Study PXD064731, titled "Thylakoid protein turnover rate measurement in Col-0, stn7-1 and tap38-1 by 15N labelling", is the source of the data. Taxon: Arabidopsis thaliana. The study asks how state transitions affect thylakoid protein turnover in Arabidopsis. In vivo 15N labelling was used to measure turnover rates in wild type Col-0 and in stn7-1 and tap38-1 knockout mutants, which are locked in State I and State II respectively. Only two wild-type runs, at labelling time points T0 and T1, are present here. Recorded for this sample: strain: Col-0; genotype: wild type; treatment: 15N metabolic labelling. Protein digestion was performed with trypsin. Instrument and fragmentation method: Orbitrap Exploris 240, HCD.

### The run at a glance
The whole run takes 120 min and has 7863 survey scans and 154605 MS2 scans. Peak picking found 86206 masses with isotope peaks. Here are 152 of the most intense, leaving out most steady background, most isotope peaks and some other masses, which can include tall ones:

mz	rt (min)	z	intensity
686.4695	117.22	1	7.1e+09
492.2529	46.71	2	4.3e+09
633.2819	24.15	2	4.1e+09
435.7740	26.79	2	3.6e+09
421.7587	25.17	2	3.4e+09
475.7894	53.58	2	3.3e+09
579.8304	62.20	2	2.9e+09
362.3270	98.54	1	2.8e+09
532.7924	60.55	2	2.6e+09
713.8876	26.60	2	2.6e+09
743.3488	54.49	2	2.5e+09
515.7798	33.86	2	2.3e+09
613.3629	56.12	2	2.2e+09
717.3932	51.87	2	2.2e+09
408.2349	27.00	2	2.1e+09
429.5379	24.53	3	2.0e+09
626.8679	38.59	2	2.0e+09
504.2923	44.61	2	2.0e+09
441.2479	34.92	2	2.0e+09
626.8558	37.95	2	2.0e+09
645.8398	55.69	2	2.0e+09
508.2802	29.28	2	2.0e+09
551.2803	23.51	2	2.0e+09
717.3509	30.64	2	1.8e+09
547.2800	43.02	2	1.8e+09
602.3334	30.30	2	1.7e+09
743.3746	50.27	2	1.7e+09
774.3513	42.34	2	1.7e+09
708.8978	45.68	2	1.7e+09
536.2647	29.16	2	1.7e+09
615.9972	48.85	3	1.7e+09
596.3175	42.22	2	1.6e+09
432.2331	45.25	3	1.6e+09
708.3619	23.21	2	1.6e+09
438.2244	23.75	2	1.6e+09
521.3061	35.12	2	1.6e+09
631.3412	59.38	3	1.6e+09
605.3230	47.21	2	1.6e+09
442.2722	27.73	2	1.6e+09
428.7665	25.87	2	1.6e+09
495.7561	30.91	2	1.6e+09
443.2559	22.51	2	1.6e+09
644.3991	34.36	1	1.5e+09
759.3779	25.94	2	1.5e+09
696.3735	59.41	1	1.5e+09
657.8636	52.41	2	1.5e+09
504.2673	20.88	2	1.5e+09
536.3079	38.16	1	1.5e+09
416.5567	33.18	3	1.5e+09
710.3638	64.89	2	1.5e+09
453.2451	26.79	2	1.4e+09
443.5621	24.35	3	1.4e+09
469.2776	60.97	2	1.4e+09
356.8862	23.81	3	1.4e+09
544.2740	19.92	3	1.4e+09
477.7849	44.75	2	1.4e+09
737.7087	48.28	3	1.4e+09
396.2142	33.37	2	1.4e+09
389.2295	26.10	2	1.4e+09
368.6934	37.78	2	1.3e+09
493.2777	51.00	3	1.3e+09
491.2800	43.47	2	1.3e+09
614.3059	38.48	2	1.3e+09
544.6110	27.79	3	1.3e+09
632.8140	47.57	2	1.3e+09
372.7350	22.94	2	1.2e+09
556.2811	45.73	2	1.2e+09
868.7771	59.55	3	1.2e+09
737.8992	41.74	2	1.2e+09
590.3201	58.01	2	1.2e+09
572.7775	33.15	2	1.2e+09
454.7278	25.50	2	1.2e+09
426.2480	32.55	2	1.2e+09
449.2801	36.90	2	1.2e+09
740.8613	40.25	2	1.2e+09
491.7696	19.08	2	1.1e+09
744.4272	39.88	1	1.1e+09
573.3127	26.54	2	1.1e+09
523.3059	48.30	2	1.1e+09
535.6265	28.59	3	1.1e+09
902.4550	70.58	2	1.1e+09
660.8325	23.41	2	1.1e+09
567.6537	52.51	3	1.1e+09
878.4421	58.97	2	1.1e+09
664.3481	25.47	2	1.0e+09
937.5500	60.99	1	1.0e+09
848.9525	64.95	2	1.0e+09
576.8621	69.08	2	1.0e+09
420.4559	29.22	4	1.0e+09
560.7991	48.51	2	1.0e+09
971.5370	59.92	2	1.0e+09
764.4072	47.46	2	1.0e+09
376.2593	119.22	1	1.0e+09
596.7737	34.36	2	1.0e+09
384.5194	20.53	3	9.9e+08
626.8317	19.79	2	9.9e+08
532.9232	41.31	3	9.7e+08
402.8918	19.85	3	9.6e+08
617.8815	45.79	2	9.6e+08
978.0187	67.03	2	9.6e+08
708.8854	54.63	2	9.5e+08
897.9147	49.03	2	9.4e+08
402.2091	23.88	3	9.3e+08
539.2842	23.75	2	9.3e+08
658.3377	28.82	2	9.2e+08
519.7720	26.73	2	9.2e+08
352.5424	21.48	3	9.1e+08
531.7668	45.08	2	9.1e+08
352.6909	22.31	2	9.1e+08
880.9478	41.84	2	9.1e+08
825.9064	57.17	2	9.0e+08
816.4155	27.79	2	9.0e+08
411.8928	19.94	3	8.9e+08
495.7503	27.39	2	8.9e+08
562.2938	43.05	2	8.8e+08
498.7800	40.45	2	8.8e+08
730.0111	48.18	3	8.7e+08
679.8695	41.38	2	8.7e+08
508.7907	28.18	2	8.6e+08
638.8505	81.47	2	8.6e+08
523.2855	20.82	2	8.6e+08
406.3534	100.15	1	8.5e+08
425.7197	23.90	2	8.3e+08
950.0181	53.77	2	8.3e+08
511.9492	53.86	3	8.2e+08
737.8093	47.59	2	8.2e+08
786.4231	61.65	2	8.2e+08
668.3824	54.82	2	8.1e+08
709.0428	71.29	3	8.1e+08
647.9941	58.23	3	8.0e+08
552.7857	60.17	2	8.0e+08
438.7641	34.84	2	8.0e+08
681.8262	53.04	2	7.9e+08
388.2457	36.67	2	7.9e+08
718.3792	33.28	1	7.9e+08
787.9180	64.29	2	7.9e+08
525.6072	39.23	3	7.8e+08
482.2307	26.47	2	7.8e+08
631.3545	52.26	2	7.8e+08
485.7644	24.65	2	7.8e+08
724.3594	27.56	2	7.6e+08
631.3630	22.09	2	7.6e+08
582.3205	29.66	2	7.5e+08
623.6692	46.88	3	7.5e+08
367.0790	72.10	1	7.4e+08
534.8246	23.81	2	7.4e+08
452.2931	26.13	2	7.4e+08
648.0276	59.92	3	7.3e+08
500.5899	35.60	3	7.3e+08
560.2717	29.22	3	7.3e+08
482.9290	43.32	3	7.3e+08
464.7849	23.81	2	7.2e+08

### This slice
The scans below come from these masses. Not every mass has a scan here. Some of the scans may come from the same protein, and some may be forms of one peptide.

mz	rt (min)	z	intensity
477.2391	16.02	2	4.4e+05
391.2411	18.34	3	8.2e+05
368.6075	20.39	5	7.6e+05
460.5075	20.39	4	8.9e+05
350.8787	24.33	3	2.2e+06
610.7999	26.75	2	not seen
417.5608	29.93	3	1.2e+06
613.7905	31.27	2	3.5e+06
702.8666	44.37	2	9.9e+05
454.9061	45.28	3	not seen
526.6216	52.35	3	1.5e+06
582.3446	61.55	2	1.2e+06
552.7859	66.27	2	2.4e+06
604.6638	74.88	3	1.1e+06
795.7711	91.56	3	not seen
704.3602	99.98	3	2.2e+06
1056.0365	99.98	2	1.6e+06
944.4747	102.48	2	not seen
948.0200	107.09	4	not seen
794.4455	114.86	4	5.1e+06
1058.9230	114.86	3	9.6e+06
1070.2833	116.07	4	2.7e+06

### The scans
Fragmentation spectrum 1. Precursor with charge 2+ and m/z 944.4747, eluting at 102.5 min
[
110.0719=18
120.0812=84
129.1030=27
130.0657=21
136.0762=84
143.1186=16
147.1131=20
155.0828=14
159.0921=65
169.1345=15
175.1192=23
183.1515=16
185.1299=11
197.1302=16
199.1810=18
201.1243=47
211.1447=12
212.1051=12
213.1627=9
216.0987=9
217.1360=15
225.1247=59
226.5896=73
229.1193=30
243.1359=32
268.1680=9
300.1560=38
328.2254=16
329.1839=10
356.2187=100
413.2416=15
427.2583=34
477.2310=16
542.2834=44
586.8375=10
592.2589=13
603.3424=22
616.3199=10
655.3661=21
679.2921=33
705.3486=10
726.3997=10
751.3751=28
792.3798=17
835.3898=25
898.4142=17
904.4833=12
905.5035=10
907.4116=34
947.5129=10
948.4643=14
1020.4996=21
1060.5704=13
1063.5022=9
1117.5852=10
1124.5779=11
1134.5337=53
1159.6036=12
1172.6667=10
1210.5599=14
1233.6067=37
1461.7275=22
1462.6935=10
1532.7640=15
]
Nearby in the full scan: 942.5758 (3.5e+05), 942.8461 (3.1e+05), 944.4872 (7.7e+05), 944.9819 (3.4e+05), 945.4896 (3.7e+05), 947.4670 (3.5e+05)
Peak assignments: y1-H2O at 129.1030; y1 at 147.1131; b2-H2O at 225.1247; b2 at 243.1359; int. LAD at 300.1560; a3 at 328.2254; b3 at 356.2187; int. LLAD at 413.2416; b4 at 427.2583; y4 at 477.2310; b5 at 542.2834; y5 at 592.2589; b6 at 655.3661; y6 at 679.2921; y7 at 792.3798; y8 at 907.4116; y9 at 1020.4996; y10 at 1134.5337; y11 at 1233.6067; y13 at 1461.7275; y14 at 1532.7640
Ranking:
- [Acetyl]-SLLADLVNLDISDNSEK, probability 90%

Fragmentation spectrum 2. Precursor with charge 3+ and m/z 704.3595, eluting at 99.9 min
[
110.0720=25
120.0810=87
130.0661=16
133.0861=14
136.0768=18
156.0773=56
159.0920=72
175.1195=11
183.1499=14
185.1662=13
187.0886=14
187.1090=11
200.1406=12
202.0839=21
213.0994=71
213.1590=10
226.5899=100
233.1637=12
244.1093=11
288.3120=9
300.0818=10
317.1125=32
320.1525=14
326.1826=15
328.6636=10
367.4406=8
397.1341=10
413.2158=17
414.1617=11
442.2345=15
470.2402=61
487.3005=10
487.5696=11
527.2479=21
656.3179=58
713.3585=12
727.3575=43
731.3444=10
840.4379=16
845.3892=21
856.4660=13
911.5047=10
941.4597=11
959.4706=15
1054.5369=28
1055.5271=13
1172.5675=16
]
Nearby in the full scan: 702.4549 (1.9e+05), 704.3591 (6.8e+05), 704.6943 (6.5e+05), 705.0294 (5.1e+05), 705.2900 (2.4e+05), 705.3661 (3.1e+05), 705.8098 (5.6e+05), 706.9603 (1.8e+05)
Peak assignments: immonium H at 110.0720; immonium F at 120.0810; y1 at 156.0773; immonium W at 159.0920; int. IV-CO at 185.1662; b2 at 202.0839; y2 at 213.0994; int. IV at 213.1590; int. WG at 244.1093; b3-NH3 at 300.0818; b3 at 317.1125; y3 at 326.1826; y6^2 at 328.6636; b4-NH3 at 397.1341; y4 at 413.2158; b4 at 414.1617; int. NIVD at 442.2345; y5 at 470.2402; b5 at 527.2479; y6 at 656.3179; y7 at 727.3575; b7 at 731.3444; y8 at 840.4379; b8 at 845.3892; y10 at 1054.5369; b11 at 1172.5675
Ranking:
- SNDPIGFNIVDVLAWGSIGH, probability 99%

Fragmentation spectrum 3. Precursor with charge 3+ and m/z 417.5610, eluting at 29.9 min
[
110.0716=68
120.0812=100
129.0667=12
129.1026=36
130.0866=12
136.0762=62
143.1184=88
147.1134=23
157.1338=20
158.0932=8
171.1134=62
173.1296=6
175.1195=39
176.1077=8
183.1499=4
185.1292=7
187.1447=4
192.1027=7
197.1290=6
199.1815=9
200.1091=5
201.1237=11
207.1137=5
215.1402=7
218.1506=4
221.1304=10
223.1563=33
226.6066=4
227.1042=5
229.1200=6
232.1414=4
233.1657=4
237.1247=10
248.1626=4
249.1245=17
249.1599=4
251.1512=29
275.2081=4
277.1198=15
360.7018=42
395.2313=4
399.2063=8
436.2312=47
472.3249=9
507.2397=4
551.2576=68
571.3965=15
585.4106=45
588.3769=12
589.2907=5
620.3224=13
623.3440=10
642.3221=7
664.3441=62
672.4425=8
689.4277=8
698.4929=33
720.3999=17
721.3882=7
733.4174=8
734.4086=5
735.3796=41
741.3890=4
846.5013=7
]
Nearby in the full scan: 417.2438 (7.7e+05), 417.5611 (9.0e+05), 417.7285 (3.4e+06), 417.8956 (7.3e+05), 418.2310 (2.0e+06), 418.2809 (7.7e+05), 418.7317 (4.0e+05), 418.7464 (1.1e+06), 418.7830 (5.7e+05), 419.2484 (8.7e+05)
Peak assignments: immonium F at 120.0812; b2 at 129.0667; y1-H2O at 129.1026; y1-NH3 at 130.0866; y1 at 147.1134; y2 at 275.2081; y5 at 620.3224; y6 at 733.4174; y7 at 846.5013
Ranking:
- GAFELITDEKK, probability 90%

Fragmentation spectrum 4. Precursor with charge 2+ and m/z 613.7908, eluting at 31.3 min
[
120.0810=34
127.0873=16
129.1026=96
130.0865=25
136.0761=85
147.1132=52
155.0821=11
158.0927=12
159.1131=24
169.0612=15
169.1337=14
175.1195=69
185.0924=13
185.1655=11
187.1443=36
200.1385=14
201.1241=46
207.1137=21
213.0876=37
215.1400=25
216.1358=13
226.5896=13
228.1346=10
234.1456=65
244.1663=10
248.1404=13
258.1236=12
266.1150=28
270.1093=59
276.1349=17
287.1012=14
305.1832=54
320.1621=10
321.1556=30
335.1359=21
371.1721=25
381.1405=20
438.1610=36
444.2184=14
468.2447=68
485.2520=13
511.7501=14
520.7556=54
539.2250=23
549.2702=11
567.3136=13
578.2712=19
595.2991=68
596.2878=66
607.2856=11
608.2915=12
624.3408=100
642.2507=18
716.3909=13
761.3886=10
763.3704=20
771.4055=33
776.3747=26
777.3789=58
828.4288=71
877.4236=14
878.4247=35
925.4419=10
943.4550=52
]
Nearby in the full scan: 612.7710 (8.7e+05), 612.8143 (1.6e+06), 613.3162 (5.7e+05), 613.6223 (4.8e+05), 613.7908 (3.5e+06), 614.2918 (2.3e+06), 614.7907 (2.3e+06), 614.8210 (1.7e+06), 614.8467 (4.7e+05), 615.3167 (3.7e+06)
Peak assignments: immonium F at 120.0810; int. GP-CO at 127.0873; y1-H2O at 129.1026; y1-NH3 at 130.0865; immonium Y at 136.0761; y1 at 147.1132; int. GP at 155.0821; b2-H2O at 169.0612; int. PD-CO at 185.0924; int. PD at 213.0876; y2-H2O at 216.1358; y2 at 234.1456; b3-H2O at 266.1150; int. GPD at 270.1093; y3 at 305.1832; int. GVY at 320.1621; b4-H2O at 381.1405; b5-H2O at 438.1610; y4 at 468.2447; y10-H2O^2 at 511.7501; y10^2 at 520.7556; y11^2 at 549.2702; y5 at 567.3136; y6 at 624.3408; b7-H2O at 642.2507; y7 at 771.4055; y8 at 828.4288; y9-H2O at 925.4419; y9 at 943.4550
Ranking:
- EGPDGFGVYASK, probability 99%

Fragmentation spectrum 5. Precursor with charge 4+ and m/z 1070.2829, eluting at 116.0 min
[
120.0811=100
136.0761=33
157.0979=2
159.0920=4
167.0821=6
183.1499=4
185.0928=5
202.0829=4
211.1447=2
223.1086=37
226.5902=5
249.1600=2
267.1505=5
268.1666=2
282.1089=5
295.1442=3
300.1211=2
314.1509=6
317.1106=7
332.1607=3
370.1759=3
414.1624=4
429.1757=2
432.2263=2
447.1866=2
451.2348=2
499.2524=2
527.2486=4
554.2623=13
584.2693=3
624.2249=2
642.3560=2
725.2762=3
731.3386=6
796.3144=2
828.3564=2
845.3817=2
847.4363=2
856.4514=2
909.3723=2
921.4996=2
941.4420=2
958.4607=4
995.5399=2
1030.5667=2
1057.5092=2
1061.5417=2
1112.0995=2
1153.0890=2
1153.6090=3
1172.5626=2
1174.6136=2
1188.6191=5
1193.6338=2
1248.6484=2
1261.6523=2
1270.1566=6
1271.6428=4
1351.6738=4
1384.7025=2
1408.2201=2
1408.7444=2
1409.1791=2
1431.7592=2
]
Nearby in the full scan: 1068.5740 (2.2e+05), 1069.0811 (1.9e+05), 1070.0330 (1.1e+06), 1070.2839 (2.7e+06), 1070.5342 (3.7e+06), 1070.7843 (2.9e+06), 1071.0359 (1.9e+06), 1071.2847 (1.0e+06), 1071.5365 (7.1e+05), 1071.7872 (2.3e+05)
Peak assignments: immonium F at 120.0811; immonium Y at 136.0761; int. PS-CO at 157.0979; immonium W at 159.0920; int. PS-H2O at 167.0821; int. PI-CO at 183.1499; int. PS at 185.0928; b2 at 202.0829; int. PI at 211.1447; y2 at 223.1086; int. FF-CO at 267.1505; int. PIG at 268.1666; int. DPS-H2O at 282.1089; int. FF at 295.1442; int. DPS at 300.1211; int. PSF-H2O at 314.1509; b3 at 317.1106; int. PSF at 332.1607; y3 at 370.1759; b4 at 414.1624; int. IGFN at 432.2263; int. DPSF at 447.1866; a5 at 499.2524; b5 at 527.2486; y5 at 554.2623; b6 at 584.2693; b7 at 731.3386; b8-NH3 at 828.3564; b8 at 845.3817; b9-NH3 at 941.4420; b9 at 958.4607; b11 at 1172.5626; b23^2 at 1188.6191; b24-NH3^2 at 1261.6523; b24^2 at 1270.1566; b12 at 1271.6428; b25^2 at 1351.6738; b13 at 1384.7025; b26^2 at 1408.2201
Ranking:
- SNDPIGFNIVDVLAWGSIGHIVAYYILATSSNGYDPSFFG via the M+1 peak, probability 55%
- SNDPIGFNIVDVLAWGSIGHIVAYYILATSSN[Deamidated]GYDPSFFG, probability 35%
Either deamidation, or the instrument picked a heavier isotope.

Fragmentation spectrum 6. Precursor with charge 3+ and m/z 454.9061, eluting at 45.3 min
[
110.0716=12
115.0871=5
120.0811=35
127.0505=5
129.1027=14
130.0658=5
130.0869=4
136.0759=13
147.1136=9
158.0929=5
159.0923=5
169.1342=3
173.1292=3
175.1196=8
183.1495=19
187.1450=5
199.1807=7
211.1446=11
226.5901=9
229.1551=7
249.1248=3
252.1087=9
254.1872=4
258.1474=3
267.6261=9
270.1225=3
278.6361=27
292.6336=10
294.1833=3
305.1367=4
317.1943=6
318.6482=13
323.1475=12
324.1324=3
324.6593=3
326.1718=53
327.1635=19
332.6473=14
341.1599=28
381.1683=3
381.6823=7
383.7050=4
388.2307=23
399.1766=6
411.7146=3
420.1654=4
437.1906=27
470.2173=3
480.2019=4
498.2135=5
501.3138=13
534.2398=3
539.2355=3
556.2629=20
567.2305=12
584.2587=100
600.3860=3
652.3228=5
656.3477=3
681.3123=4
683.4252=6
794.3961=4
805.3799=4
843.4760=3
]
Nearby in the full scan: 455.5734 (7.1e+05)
Peak assignments: immonium F at 120.0811; y1-NH3 at 158.0929; y1 at 175.1196; y3 at 317.1943; y4 at 388.2307; y5 at 501.3138; y6 at 600.3860; y9 at 843.4760
Ranking:
- GDTFVDGAVIAAAR, probability 90%

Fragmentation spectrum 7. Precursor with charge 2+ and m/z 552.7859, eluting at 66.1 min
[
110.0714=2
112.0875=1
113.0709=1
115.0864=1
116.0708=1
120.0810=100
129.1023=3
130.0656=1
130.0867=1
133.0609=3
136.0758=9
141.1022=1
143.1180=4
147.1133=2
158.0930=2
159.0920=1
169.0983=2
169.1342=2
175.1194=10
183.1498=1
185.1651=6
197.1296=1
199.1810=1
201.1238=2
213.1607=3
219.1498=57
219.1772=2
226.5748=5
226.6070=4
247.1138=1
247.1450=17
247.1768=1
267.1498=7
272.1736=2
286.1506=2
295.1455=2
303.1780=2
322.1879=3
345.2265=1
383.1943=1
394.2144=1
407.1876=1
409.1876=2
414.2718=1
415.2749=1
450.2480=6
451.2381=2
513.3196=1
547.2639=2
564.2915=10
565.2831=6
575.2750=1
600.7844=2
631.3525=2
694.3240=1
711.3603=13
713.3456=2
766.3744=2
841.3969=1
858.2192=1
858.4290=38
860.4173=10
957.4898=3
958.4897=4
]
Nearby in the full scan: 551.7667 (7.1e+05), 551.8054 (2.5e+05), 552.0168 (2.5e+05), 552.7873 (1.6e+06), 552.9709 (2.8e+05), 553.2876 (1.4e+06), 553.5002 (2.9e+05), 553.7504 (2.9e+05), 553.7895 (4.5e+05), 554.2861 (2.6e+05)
Peak assignments: immonium R-NH3 at 112.0875; immonium F at 120.0810; y1-NH3 at 158.0930; y1 at 175.1194; a2 at 219.1498; b2 at 247.1450; int. FF-CO at 267.1498; y2-NH3 at 286.1506; int. FF at 295.1455; y2 at 303.1780; b3 at 394.2144; int. FFN at 409.1876; y3 at 450.2480; y4-NH3 at 547.2639; y4 at 564.2915; y5 at 711.3603; y6-NH3 at 841.3969; y6 at 858.4290; y7 at 957.4898; y7 isotope at 958.4897
Ranking:
- FVFFNFQR, probability 99%

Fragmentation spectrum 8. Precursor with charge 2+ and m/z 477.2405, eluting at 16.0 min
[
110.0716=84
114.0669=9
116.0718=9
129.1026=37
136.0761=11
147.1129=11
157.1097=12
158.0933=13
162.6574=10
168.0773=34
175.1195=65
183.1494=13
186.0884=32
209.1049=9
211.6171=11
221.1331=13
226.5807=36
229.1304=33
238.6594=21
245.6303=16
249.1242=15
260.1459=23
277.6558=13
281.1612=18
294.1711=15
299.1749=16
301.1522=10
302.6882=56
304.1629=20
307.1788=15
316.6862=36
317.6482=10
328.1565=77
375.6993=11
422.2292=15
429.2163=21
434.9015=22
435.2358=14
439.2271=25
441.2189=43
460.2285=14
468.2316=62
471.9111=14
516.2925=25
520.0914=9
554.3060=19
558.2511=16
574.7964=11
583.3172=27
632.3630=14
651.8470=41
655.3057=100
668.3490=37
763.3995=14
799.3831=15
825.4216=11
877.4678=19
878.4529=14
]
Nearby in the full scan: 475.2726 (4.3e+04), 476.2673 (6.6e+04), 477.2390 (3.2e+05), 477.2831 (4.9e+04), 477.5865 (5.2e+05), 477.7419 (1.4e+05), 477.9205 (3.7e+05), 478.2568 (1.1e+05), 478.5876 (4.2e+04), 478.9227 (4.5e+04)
Peak assignments: y1-H2O at 129.1026; y1 at 147.1129; a2 at 158.0933; b2-H2O at 168.0773; b2 at 186.0884; b3-H2O at 281.1612; b3 at 299.1749; y3 at 301.1522; y6^2 at 328.1565; y7-H2O^2 at 375.6993; y4 at 429.2163; precursor-H2O^2 at 468.2316; y5 at 558.2511; y6 at 655.3057; y8 at 825.4216
Ranking:
- QGLPEQN[Ammonia-loss]GK, probability 60%
- QGLPEQ[Ammonia-loss]NGK, probability 15%
The site of the modification is ambiguous.

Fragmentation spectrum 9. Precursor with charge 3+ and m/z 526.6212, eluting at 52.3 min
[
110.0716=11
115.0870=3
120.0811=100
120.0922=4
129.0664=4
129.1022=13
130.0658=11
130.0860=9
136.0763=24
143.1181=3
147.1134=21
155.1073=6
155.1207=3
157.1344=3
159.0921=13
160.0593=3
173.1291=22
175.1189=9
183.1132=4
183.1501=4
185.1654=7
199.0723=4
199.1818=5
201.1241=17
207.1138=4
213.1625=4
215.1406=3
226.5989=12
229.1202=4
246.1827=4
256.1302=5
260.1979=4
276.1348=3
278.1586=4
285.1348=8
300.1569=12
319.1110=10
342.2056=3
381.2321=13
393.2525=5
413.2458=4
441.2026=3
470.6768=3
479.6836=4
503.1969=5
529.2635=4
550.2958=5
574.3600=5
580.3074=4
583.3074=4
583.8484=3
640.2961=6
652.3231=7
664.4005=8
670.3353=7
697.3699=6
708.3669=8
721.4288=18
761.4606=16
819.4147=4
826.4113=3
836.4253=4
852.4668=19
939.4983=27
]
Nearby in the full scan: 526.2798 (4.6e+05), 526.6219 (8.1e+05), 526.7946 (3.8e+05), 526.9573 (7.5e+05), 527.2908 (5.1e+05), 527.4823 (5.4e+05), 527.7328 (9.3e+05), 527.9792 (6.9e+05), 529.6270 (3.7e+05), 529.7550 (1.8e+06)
Peak assignments: immonium H at 110.0716; immonium F at 120.0811; y1-H2O at 129.1022; y1-NH3 at 130.0860; y1 at 147.1134; y2 at 246.1827; int. PSA at 256.1302; b2 at 285.1348; y7^2 at 381.2321; y3 at 393.2525; b5 at 583.3074; b6-H2O at 652.3231; y6 at 664.4005; b6 at 670.3353; y7 at 761.4606
Ranking:
- FHQGLSFPSAIFVK, probability 99%

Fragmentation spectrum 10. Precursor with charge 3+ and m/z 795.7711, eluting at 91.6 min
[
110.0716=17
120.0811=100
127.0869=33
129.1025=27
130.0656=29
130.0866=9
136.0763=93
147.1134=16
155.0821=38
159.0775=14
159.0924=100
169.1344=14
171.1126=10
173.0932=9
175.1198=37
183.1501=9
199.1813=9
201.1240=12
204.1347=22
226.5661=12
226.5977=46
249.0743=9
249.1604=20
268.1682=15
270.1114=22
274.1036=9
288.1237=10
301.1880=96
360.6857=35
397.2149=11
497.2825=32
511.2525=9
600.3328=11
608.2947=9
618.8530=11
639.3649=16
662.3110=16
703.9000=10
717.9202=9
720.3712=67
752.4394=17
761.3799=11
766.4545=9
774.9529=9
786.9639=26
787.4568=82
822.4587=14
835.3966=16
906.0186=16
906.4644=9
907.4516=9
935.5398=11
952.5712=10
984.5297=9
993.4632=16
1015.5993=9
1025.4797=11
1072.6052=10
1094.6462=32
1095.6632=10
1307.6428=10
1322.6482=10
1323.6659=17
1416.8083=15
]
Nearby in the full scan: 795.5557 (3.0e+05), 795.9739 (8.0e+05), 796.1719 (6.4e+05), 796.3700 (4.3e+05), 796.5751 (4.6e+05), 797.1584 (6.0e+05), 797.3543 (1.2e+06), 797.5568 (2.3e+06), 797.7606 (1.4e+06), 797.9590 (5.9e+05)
Peak assignments: no ion series assigned
Ranking: no confident match

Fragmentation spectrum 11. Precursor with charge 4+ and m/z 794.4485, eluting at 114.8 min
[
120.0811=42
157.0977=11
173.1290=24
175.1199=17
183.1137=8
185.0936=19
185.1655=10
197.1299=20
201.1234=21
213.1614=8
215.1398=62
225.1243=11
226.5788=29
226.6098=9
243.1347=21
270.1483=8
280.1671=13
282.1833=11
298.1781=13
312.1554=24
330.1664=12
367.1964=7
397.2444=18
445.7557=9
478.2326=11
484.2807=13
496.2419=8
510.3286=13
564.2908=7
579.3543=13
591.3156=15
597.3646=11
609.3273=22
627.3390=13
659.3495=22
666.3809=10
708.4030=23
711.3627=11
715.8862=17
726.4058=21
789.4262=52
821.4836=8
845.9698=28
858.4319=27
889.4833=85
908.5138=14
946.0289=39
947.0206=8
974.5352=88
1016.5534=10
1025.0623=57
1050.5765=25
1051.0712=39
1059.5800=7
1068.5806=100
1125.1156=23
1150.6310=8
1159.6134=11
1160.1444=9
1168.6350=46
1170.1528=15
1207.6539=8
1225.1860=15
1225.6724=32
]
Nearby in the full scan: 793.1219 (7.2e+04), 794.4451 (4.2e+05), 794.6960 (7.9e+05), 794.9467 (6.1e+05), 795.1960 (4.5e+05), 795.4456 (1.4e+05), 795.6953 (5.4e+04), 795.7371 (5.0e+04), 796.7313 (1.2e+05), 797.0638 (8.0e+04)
Against scan 7, this peptide measures about 2070.21 Da heavier. Recurring here: that scan's y1, y4, y5 and y6.
Peak assignments: immonium F at 120.0811; int. SP-CO at 157.0977; int. LS-CO at 173.1290; y1 at 175.1199; int. LS-H2O at 183.1137; int. SP at 185.0936; int. IV-CO at 185.1655; int. LS at 201.1234; int. IV at 213.1614; a2 at 215.1398; b2-H2O at 225.1243; b2 at 243.1347; int. LSP-H2O at 280.1671; int. LSP at 298.1781; b3-H2O at 312.1554; b3 at 330.1664; int. PSIV at 397.2444; b5-H2O at 496.2419; int. PSIVI at 510.3286; y4 at 564.2908; int. PSIVIS at 597.3646; b6-H2O at 609.3273; b6 at 627.3390; y10^2 at 659.3495; b7-H2O at 708.4030; y5 at 711.3627; y11^2 at 715.8862; b7 at 726.4058; y12^2 at 789.4262; b8-H2O at 821.4836; y13^2 at 845.9698; y6 at 858.4319; y14^2 at 889.4833; b9-H2O at 908.5138; y15^2 at 946.0289; y16^2 at 974.5352; y17-NH3^2 at 1016.5534; y17^2 at 1025.0623; y18-H2O^2 at 1059.5800; y18^2 at 1068.5806; y19^2 at 1125.1156; y20^2 at 1168.6350; y21^2 at 1225.1860
Ranking:
- ELSPSIVISLSTGLSLFLGRFVFFNFQR, probability 99%

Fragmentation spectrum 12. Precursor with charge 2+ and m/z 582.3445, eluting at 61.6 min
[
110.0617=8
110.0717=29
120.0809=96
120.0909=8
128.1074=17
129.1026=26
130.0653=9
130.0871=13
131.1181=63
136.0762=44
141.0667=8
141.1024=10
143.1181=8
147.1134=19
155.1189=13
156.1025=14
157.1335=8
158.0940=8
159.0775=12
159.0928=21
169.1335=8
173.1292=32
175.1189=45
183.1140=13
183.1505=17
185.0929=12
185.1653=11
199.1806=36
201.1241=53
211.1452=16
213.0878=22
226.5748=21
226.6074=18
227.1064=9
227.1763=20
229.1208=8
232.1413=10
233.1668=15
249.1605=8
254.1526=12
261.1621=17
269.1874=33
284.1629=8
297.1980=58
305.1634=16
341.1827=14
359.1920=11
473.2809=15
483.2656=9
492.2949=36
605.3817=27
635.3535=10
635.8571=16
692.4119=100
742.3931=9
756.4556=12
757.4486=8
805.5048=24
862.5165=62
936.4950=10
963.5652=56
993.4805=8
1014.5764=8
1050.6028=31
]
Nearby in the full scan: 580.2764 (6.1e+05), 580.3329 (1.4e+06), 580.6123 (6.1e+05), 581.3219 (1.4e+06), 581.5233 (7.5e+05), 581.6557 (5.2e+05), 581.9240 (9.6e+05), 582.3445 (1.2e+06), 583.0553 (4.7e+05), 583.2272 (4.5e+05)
Peak assignments: immonium F at 120.0809; int. TG-H2O at 141.0667; y1-NH3 at 158.0940; int. TG at 159.0775; a2 at 173.1292; y1 at 175.1189; b2-H2O at 183.1140; b2 at 201.1241; y2 at 232.1413; int. LF-CO at 233.1668; int. LF at 261.1621; b3-H2O at 284.1629; b4-H2O at 341.1827; b4 at 359.1920; y9-H2O^2 at 473.2809; y4 at 492.2949; y5 at 605.3817; y6 at 692.4119; y8 at 862.5165; y9 at 963.5652; y10 at 1050.6028
Ranking:
- LSTGLSLFLGR, probability 99%

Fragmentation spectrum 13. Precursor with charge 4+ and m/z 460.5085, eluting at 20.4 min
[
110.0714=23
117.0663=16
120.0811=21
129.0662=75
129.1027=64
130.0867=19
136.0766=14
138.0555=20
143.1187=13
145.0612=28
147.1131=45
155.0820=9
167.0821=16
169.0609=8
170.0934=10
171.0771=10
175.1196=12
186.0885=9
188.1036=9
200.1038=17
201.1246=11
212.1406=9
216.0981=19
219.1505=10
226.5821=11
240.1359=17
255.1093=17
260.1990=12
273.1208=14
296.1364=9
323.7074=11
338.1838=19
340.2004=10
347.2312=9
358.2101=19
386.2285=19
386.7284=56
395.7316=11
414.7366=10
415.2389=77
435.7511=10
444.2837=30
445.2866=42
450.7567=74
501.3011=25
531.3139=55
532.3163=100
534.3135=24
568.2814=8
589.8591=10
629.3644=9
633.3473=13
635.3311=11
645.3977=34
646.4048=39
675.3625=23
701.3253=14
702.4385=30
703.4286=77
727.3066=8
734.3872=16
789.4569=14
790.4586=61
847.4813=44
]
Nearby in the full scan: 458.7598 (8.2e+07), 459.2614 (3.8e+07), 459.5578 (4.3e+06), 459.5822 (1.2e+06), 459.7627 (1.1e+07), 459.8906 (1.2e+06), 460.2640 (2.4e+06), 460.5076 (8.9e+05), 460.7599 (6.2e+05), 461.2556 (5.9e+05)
Peak assignments: immonium H at 110.0714; y1-H2O at 129.1027; y1-NH3 at 130.0867; y1 at 147.1131; b2 at 201.1246; b3 at 338.1838; y9^2 at 534.3135; b6 at 675.3625
Ranking:
- ISHHLSPPPPIHLEHK, probability 90%

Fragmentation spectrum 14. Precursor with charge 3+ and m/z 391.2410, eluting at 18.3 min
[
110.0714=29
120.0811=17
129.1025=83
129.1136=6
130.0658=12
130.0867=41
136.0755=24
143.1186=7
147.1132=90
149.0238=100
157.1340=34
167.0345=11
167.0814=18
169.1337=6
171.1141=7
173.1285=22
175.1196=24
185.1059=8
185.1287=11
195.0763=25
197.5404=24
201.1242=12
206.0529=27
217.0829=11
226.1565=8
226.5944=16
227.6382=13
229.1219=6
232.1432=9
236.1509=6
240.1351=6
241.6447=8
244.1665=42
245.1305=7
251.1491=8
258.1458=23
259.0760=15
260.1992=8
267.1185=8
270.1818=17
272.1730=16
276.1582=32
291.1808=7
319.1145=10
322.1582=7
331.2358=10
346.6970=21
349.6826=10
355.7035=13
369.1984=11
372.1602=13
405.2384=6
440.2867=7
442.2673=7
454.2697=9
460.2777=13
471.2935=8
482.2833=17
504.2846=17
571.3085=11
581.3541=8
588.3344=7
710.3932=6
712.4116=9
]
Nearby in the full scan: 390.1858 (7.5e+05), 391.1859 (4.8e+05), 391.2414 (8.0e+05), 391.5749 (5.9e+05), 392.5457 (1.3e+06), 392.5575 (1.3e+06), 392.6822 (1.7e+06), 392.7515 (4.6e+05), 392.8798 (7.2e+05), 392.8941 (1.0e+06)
Peak assignments: b2^2 at 129.1025; y1-NH3 at 130.0867; y1 at 147.1132; b4-NH3^2 at 227.6382; b4^2 at 236.1509; y2 at 260.1992; y3 at 331.2358; y4-H2O at 442.2673; b4-NH3 at 454.2697; y4 at 460.2777; b4 at 471.2935; y5-NH3 at 571.3085; y5 at 588.3344
Ranking:
- KKVDIQEALK, probability 99%

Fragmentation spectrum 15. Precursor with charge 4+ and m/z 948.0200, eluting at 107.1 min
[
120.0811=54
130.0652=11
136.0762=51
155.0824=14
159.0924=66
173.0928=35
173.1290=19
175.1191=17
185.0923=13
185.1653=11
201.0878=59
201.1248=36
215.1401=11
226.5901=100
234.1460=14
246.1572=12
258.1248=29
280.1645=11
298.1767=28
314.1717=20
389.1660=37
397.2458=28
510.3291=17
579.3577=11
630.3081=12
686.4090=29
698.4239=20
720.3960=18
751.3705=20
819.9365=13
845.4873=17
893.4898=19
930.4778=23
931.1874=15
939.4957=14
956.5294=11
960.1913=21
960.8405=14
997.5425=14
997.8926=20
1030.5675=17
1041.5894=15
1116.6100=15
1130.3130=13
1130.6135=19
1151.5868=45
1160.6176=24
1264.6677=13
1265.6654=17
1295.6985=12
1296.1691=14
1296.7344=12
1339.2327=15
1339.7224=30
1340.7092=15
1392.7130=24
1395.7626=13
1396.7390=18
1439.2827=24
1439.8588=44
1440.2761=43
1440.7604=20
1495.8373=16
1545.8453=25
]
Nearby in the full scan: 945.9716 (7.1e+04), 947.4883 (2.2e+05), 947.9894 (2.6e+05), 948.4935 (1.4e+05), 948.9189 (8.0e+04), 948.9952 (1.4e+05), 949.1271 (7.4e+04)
Peak assignments: immonium F at 120.0811; a2 at 173.0928; b2 at 201.0878; y2-NH3 at 201.1248; int. LSP-H2O at 280.1645; int. LSP at 298.1767; b3 at 314.1717; int. PSIV at 397.2458; int. PSIVI at 510.3291; b10 at 997.5425; y27^3 at 1030.5675; y18^2 at 1116.6100; y22^2 at 1295.6985; y23^2 at 1339.2327; y24^2 at 1395.7626; y25^2 at 1439.2827; y26^2 at 1495.8373
Ranking:
- AELSPSIVISLSTGLSLFLGRFVFFNFQRENVAK via the M+2 peak, probability 70%
- AELSPSIVISLSTGLSLFLGRFVFFN[Deamidated]FQRENVAK via the M+1 peak, probability 10%
- AELSPSIVISLSTGLSLFLGRFVFFNFQREN[Deamidated]VAK via the M+1 peak, probability 10%
Either deamidation, or the instrument picked a heavier isotope.

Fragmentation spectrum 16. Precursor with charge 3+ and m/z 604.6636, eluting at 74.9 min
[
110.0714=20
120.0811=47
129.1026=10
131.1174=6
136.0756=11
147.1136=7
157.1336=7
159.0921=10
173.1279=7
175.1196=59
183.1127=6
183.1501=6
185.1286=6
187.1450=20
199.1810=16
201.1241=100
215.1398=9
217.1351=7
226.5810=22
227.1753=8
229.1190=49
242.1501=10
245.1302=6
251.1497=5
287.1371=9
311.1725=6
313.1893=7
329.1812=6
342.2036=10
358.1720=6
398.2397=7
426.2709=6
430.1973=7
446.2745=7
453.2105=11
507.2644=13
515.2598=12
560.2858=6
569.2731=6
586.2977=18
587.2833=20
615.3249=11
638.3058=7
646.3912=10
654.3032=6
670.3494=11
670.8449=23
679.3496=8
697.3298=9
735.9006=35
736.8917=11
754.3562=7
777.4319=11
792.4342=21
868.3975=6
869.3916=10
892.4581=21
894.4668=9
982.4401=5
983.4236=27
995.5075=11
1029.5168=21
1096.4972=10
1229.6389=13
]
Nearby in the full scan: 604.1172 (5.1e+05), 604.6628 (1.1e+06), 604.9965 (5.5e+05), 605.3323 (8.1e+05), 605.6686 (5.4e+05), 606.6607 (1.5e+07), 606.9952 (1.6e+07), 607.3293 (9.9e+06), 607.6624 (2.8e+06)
Peak assignments: immonium H at 110.0714; int. AL-CO at 157.1336; y1 at 175.1196; int. AL at 185.1286; int. LI-CO at 199.1810; a2 at 201.1241; int. LI at 227.1753; b2 at 229.1190; int. LQ at 242.1501; int. LH at 251.1497; int. LQS-H2O at 311.1725; int. LQS at 329.1812; b3 at 342.2036; y4 at 446.2745; int. SLHD at 453.2105; y9^2 at 515.2598; y11^2 at 615.3249; y6 at 646.3912; y12-H2O^2 at 670.3494; y12^2 at 679.3496; y13^2 at 735.9006; y7 at 777.4319; y14^2 at 792.4342; y8 at 892.4581; y9 at 1029.5168; y11 at 1229.6389
Ranking:
- DLILQSLHDMSLSALR, probability 99%

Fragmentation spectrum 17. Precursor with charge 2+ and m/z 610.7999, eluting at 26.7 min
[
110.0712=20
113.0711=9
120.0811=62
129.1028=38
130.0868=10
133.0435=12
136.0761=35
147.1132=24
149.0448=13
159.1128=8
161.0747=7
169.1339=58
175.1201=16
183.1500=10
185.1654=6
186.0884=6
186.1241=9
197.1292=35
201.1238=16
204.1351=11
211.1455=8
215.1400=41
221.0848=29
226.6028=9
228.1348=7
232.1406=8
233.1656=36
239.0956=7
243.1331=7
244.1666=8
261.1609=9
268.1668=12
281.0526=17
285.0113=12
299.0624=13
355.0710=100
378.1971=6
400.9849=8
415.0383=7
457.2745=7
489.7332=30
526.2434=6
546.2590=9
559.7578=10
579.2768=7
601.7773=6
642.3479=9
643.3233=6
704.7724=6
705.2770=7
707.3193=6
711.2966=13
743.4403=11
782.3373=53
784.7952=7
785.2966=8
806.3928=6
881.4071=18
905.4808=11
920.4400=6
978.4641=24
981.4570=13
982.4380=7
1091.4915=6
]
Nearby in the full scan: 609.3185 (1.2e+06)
Peak assignments: y1-H2O at 129.1028; y1-NH3 at 130.0868; y1 at 147.1132; y2-H2O at 186.1241; y2 at 204.1351; a2 at 215.1400; b2 at 243.1331; int. PVA at 268.1668; y4 at 378.1971; y10^2 at 489.7332; y7 at 711.2966; y8 at 782.3373; y9 at 881.4071; y10 at 978.4641
Ranking:
- EIPVASMDSSGK, probability 99%

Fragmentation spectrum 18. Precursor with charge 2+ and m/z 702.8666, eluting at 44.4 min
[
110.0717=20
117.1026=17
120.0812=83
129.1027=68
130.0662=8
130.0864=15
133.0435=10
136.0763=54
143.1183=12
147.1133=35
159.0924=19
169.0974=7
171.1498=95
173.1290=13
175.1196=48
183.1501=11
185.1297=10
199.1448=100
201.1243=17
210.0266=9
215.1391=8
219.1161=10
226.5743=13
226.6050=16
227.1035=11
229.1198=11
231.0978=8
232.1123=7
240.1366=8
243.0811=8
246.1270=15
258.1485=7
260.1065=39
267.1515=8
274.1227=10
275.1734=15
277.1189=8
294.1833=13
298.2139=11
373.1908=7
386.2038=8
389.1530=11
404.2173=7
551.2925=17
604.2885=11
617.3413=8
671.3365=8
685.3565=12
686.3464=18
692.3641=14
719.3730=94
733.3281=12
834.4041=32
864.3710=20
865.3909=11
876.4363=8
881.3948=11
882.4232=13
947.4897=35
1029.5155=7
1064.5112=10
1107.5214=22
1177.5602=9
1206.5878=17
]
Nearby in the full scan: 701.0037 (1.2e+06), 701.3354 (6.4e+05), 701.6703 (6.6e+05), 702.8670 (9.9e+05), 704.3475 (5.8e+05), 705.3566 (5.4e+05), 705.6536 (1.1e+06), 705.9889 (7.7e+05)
Peak assignments: immonium F at 120.0812; y1-H2O at 129.1027; y1-NH3 at 130.0864; immonium C(cam) at 133.0435; y1 at 147.1133; int. PA at 169.0974; a2 at 171.1498; b2 at 199.1448; int. ID-CO at 201.1243; int. AF at 219.1161; int. ID at 229.1198; int. VC[Carbamidomethyl]-CO at 232.1123; int. C[Carbamidomethyl]I-CO at 246.1270; y2-NH3 at 258.1485; int. VC[Carbamidomethyl] at 260.1065; int. C[Carbamidomethyl]I at 274.1227; y2 at 275.1734; int. FE at 277.1189; b3 at 298.2139; int. VC[Carbamidomethyl]I at 373.1908; y3-H2O at 386.2038; int. C[Carbamidomethyl]ID at 389.1530; y3 at 404.2173; y4 at 551.2925; y6 at 719.3730; y7 at 834.4041; y8 at 947.4897; y9 at 1107.5214; y10 at 1206.5878
Ranking:
- VVVC[Carbamidomethyl]IDPAFEQK, probability 99%

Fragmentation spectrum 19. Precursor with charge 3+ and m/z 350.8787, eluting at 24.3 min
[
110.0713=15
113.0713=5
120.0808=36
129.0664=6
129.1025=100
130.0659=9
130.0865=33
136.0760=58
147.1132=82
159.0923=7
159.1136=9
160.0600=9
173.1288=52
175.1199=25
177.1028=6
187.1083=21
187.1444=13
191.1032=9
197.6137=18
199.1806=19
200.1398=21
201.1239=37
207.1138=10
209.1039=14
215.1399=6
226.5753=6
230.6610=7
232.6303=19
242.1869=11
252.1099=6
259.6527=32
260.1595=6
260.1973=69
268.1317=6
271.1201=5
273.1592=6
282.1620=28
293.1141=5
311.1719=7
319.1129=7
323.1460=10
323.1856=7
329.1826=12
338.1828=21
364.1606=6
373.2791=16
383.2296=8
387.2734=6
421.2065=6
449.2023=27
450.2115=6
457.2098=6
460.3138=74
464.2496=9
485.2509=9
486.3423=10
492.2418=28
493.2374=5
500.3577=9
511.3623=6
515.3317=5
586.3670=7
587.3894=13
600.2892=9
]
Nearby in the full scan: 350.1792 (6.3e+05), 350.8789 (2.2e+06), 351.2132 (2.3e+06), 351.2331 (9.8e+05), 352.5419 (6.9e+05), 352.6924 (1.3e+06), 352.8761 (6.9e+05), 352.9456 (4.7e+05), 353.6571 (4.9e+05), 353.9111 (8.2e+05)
Peak assignments: y1-H2O at 129.1025; y1-NH3 at 130.0865; immonium Y at 136.0760; y1 at 147.1132; y3^2 at 187.1444; b2 at 200.1398; y4^2 at 230.6610; y2-H2O at 242.1869; y2 at 260.1973; b3-H2O at 311.1719; b3 at 329.1826; y3 at 373.2791; int. KEY at 421.2065; y4 at 460.3138; a4 at 464.2496; b4 at 492.2418
Ranking:
- AKEYVSLLK, probability 99%

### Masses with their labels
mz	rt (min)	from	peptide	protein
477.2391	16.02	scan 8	QGLPEQN[Ammonia-loss]GK (uncertain)	PSAG, if the peptide is right
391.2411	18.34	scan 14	KKVDIQEALK	At5g14170
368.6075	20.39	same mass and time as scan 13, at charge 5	ISHHLSPPPPIHLEHK	At5g14170
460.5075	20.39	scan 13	ISHHLSPPPPIHLEHK	At5g14170
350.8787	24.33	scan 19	AKEYVSLLK	PSAG
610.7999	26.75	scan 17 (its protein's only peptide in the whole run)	EIPVASMDSSGK	At3g15980 (rests on one peptide)
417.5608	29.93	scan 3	GAFELITDEKK	NQR
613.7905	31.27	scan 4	EGPDGFGVYASK	PTAC14
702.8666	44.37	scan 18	VVVC[Carbamidomethyl]IDPAFEQK	NQR
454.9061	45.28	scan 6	GDTFVDGAVIAAAR	PTAC14
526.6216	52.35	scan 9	FHQGLSFPSAIFVK	NQR
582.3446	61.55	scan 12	LSTGLSLFLGR	PSAG
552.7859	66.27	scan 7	FVFFNFQR	PSAG
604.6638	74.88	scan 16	DLILQSLHDMSLSALR	ECA4
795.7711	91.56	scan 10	unlabelled	-
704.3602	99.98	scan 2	SNDPIGFNIVDVLAWGSIGH	PSAG
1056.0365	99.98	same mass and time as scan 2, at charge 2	SNDPIGFNIVDVLAWGSIGH	PSAG
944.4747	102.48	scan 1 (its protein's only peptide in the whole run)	[Acetyl]-SLLADLVNLDISDNSEK	GLN1-2 (rests on one peptide)
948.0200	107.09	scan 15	AELSPSIVISLSTGLSLFLGRFVFFNFQRENVAK via the M+2 peak (uncertain)	PSAG
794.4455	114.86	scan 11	ELSPSIVISLSTGLSLFLGRFVFFNFQR	PSAG
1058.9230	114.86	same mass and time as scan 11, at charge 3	ELSPSIVISLSTGLSLFLGRFVFFNFQR	PSAG
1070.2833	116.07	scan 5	SNDPIGFNIVDVLAWGSIGHIVAYYILATSSNGYDPSFFG via the M+1 peak (uncertain)	PSAG

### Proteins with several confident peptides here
- Scans 2, 5, 7, 11, 12, 15 and 19: 7 peptides of Photosystem I reaction center subunit V, chloroplastic (PSAG, Q9S7N7). These scans cover residues 60-93 and 112-160 of its 160 residues. Scan 8 may belong here too.
- Scans 3, 9 and 18: 3 peptides of ARP protein (REF) (NQR, F4I3C3). These scans cover residues 57-70, 228-238 and 637-648 of its 652 residues.
- Scans 4 and 6: 2 peptides of Protein PLASTID TRANSCRIPTIONALLY ACTIVE 14 (PTAC14, Q84JF5). These scans cover residues 97-108 and 384-397 of its 483 residues.
- Scans 13 and 14: 2 peptides of SWI/SNF complex component SNF12 homolog (At5g14170, Q9FMT4). These scans cover residues 183-192 and 385-400 of its 534 residues.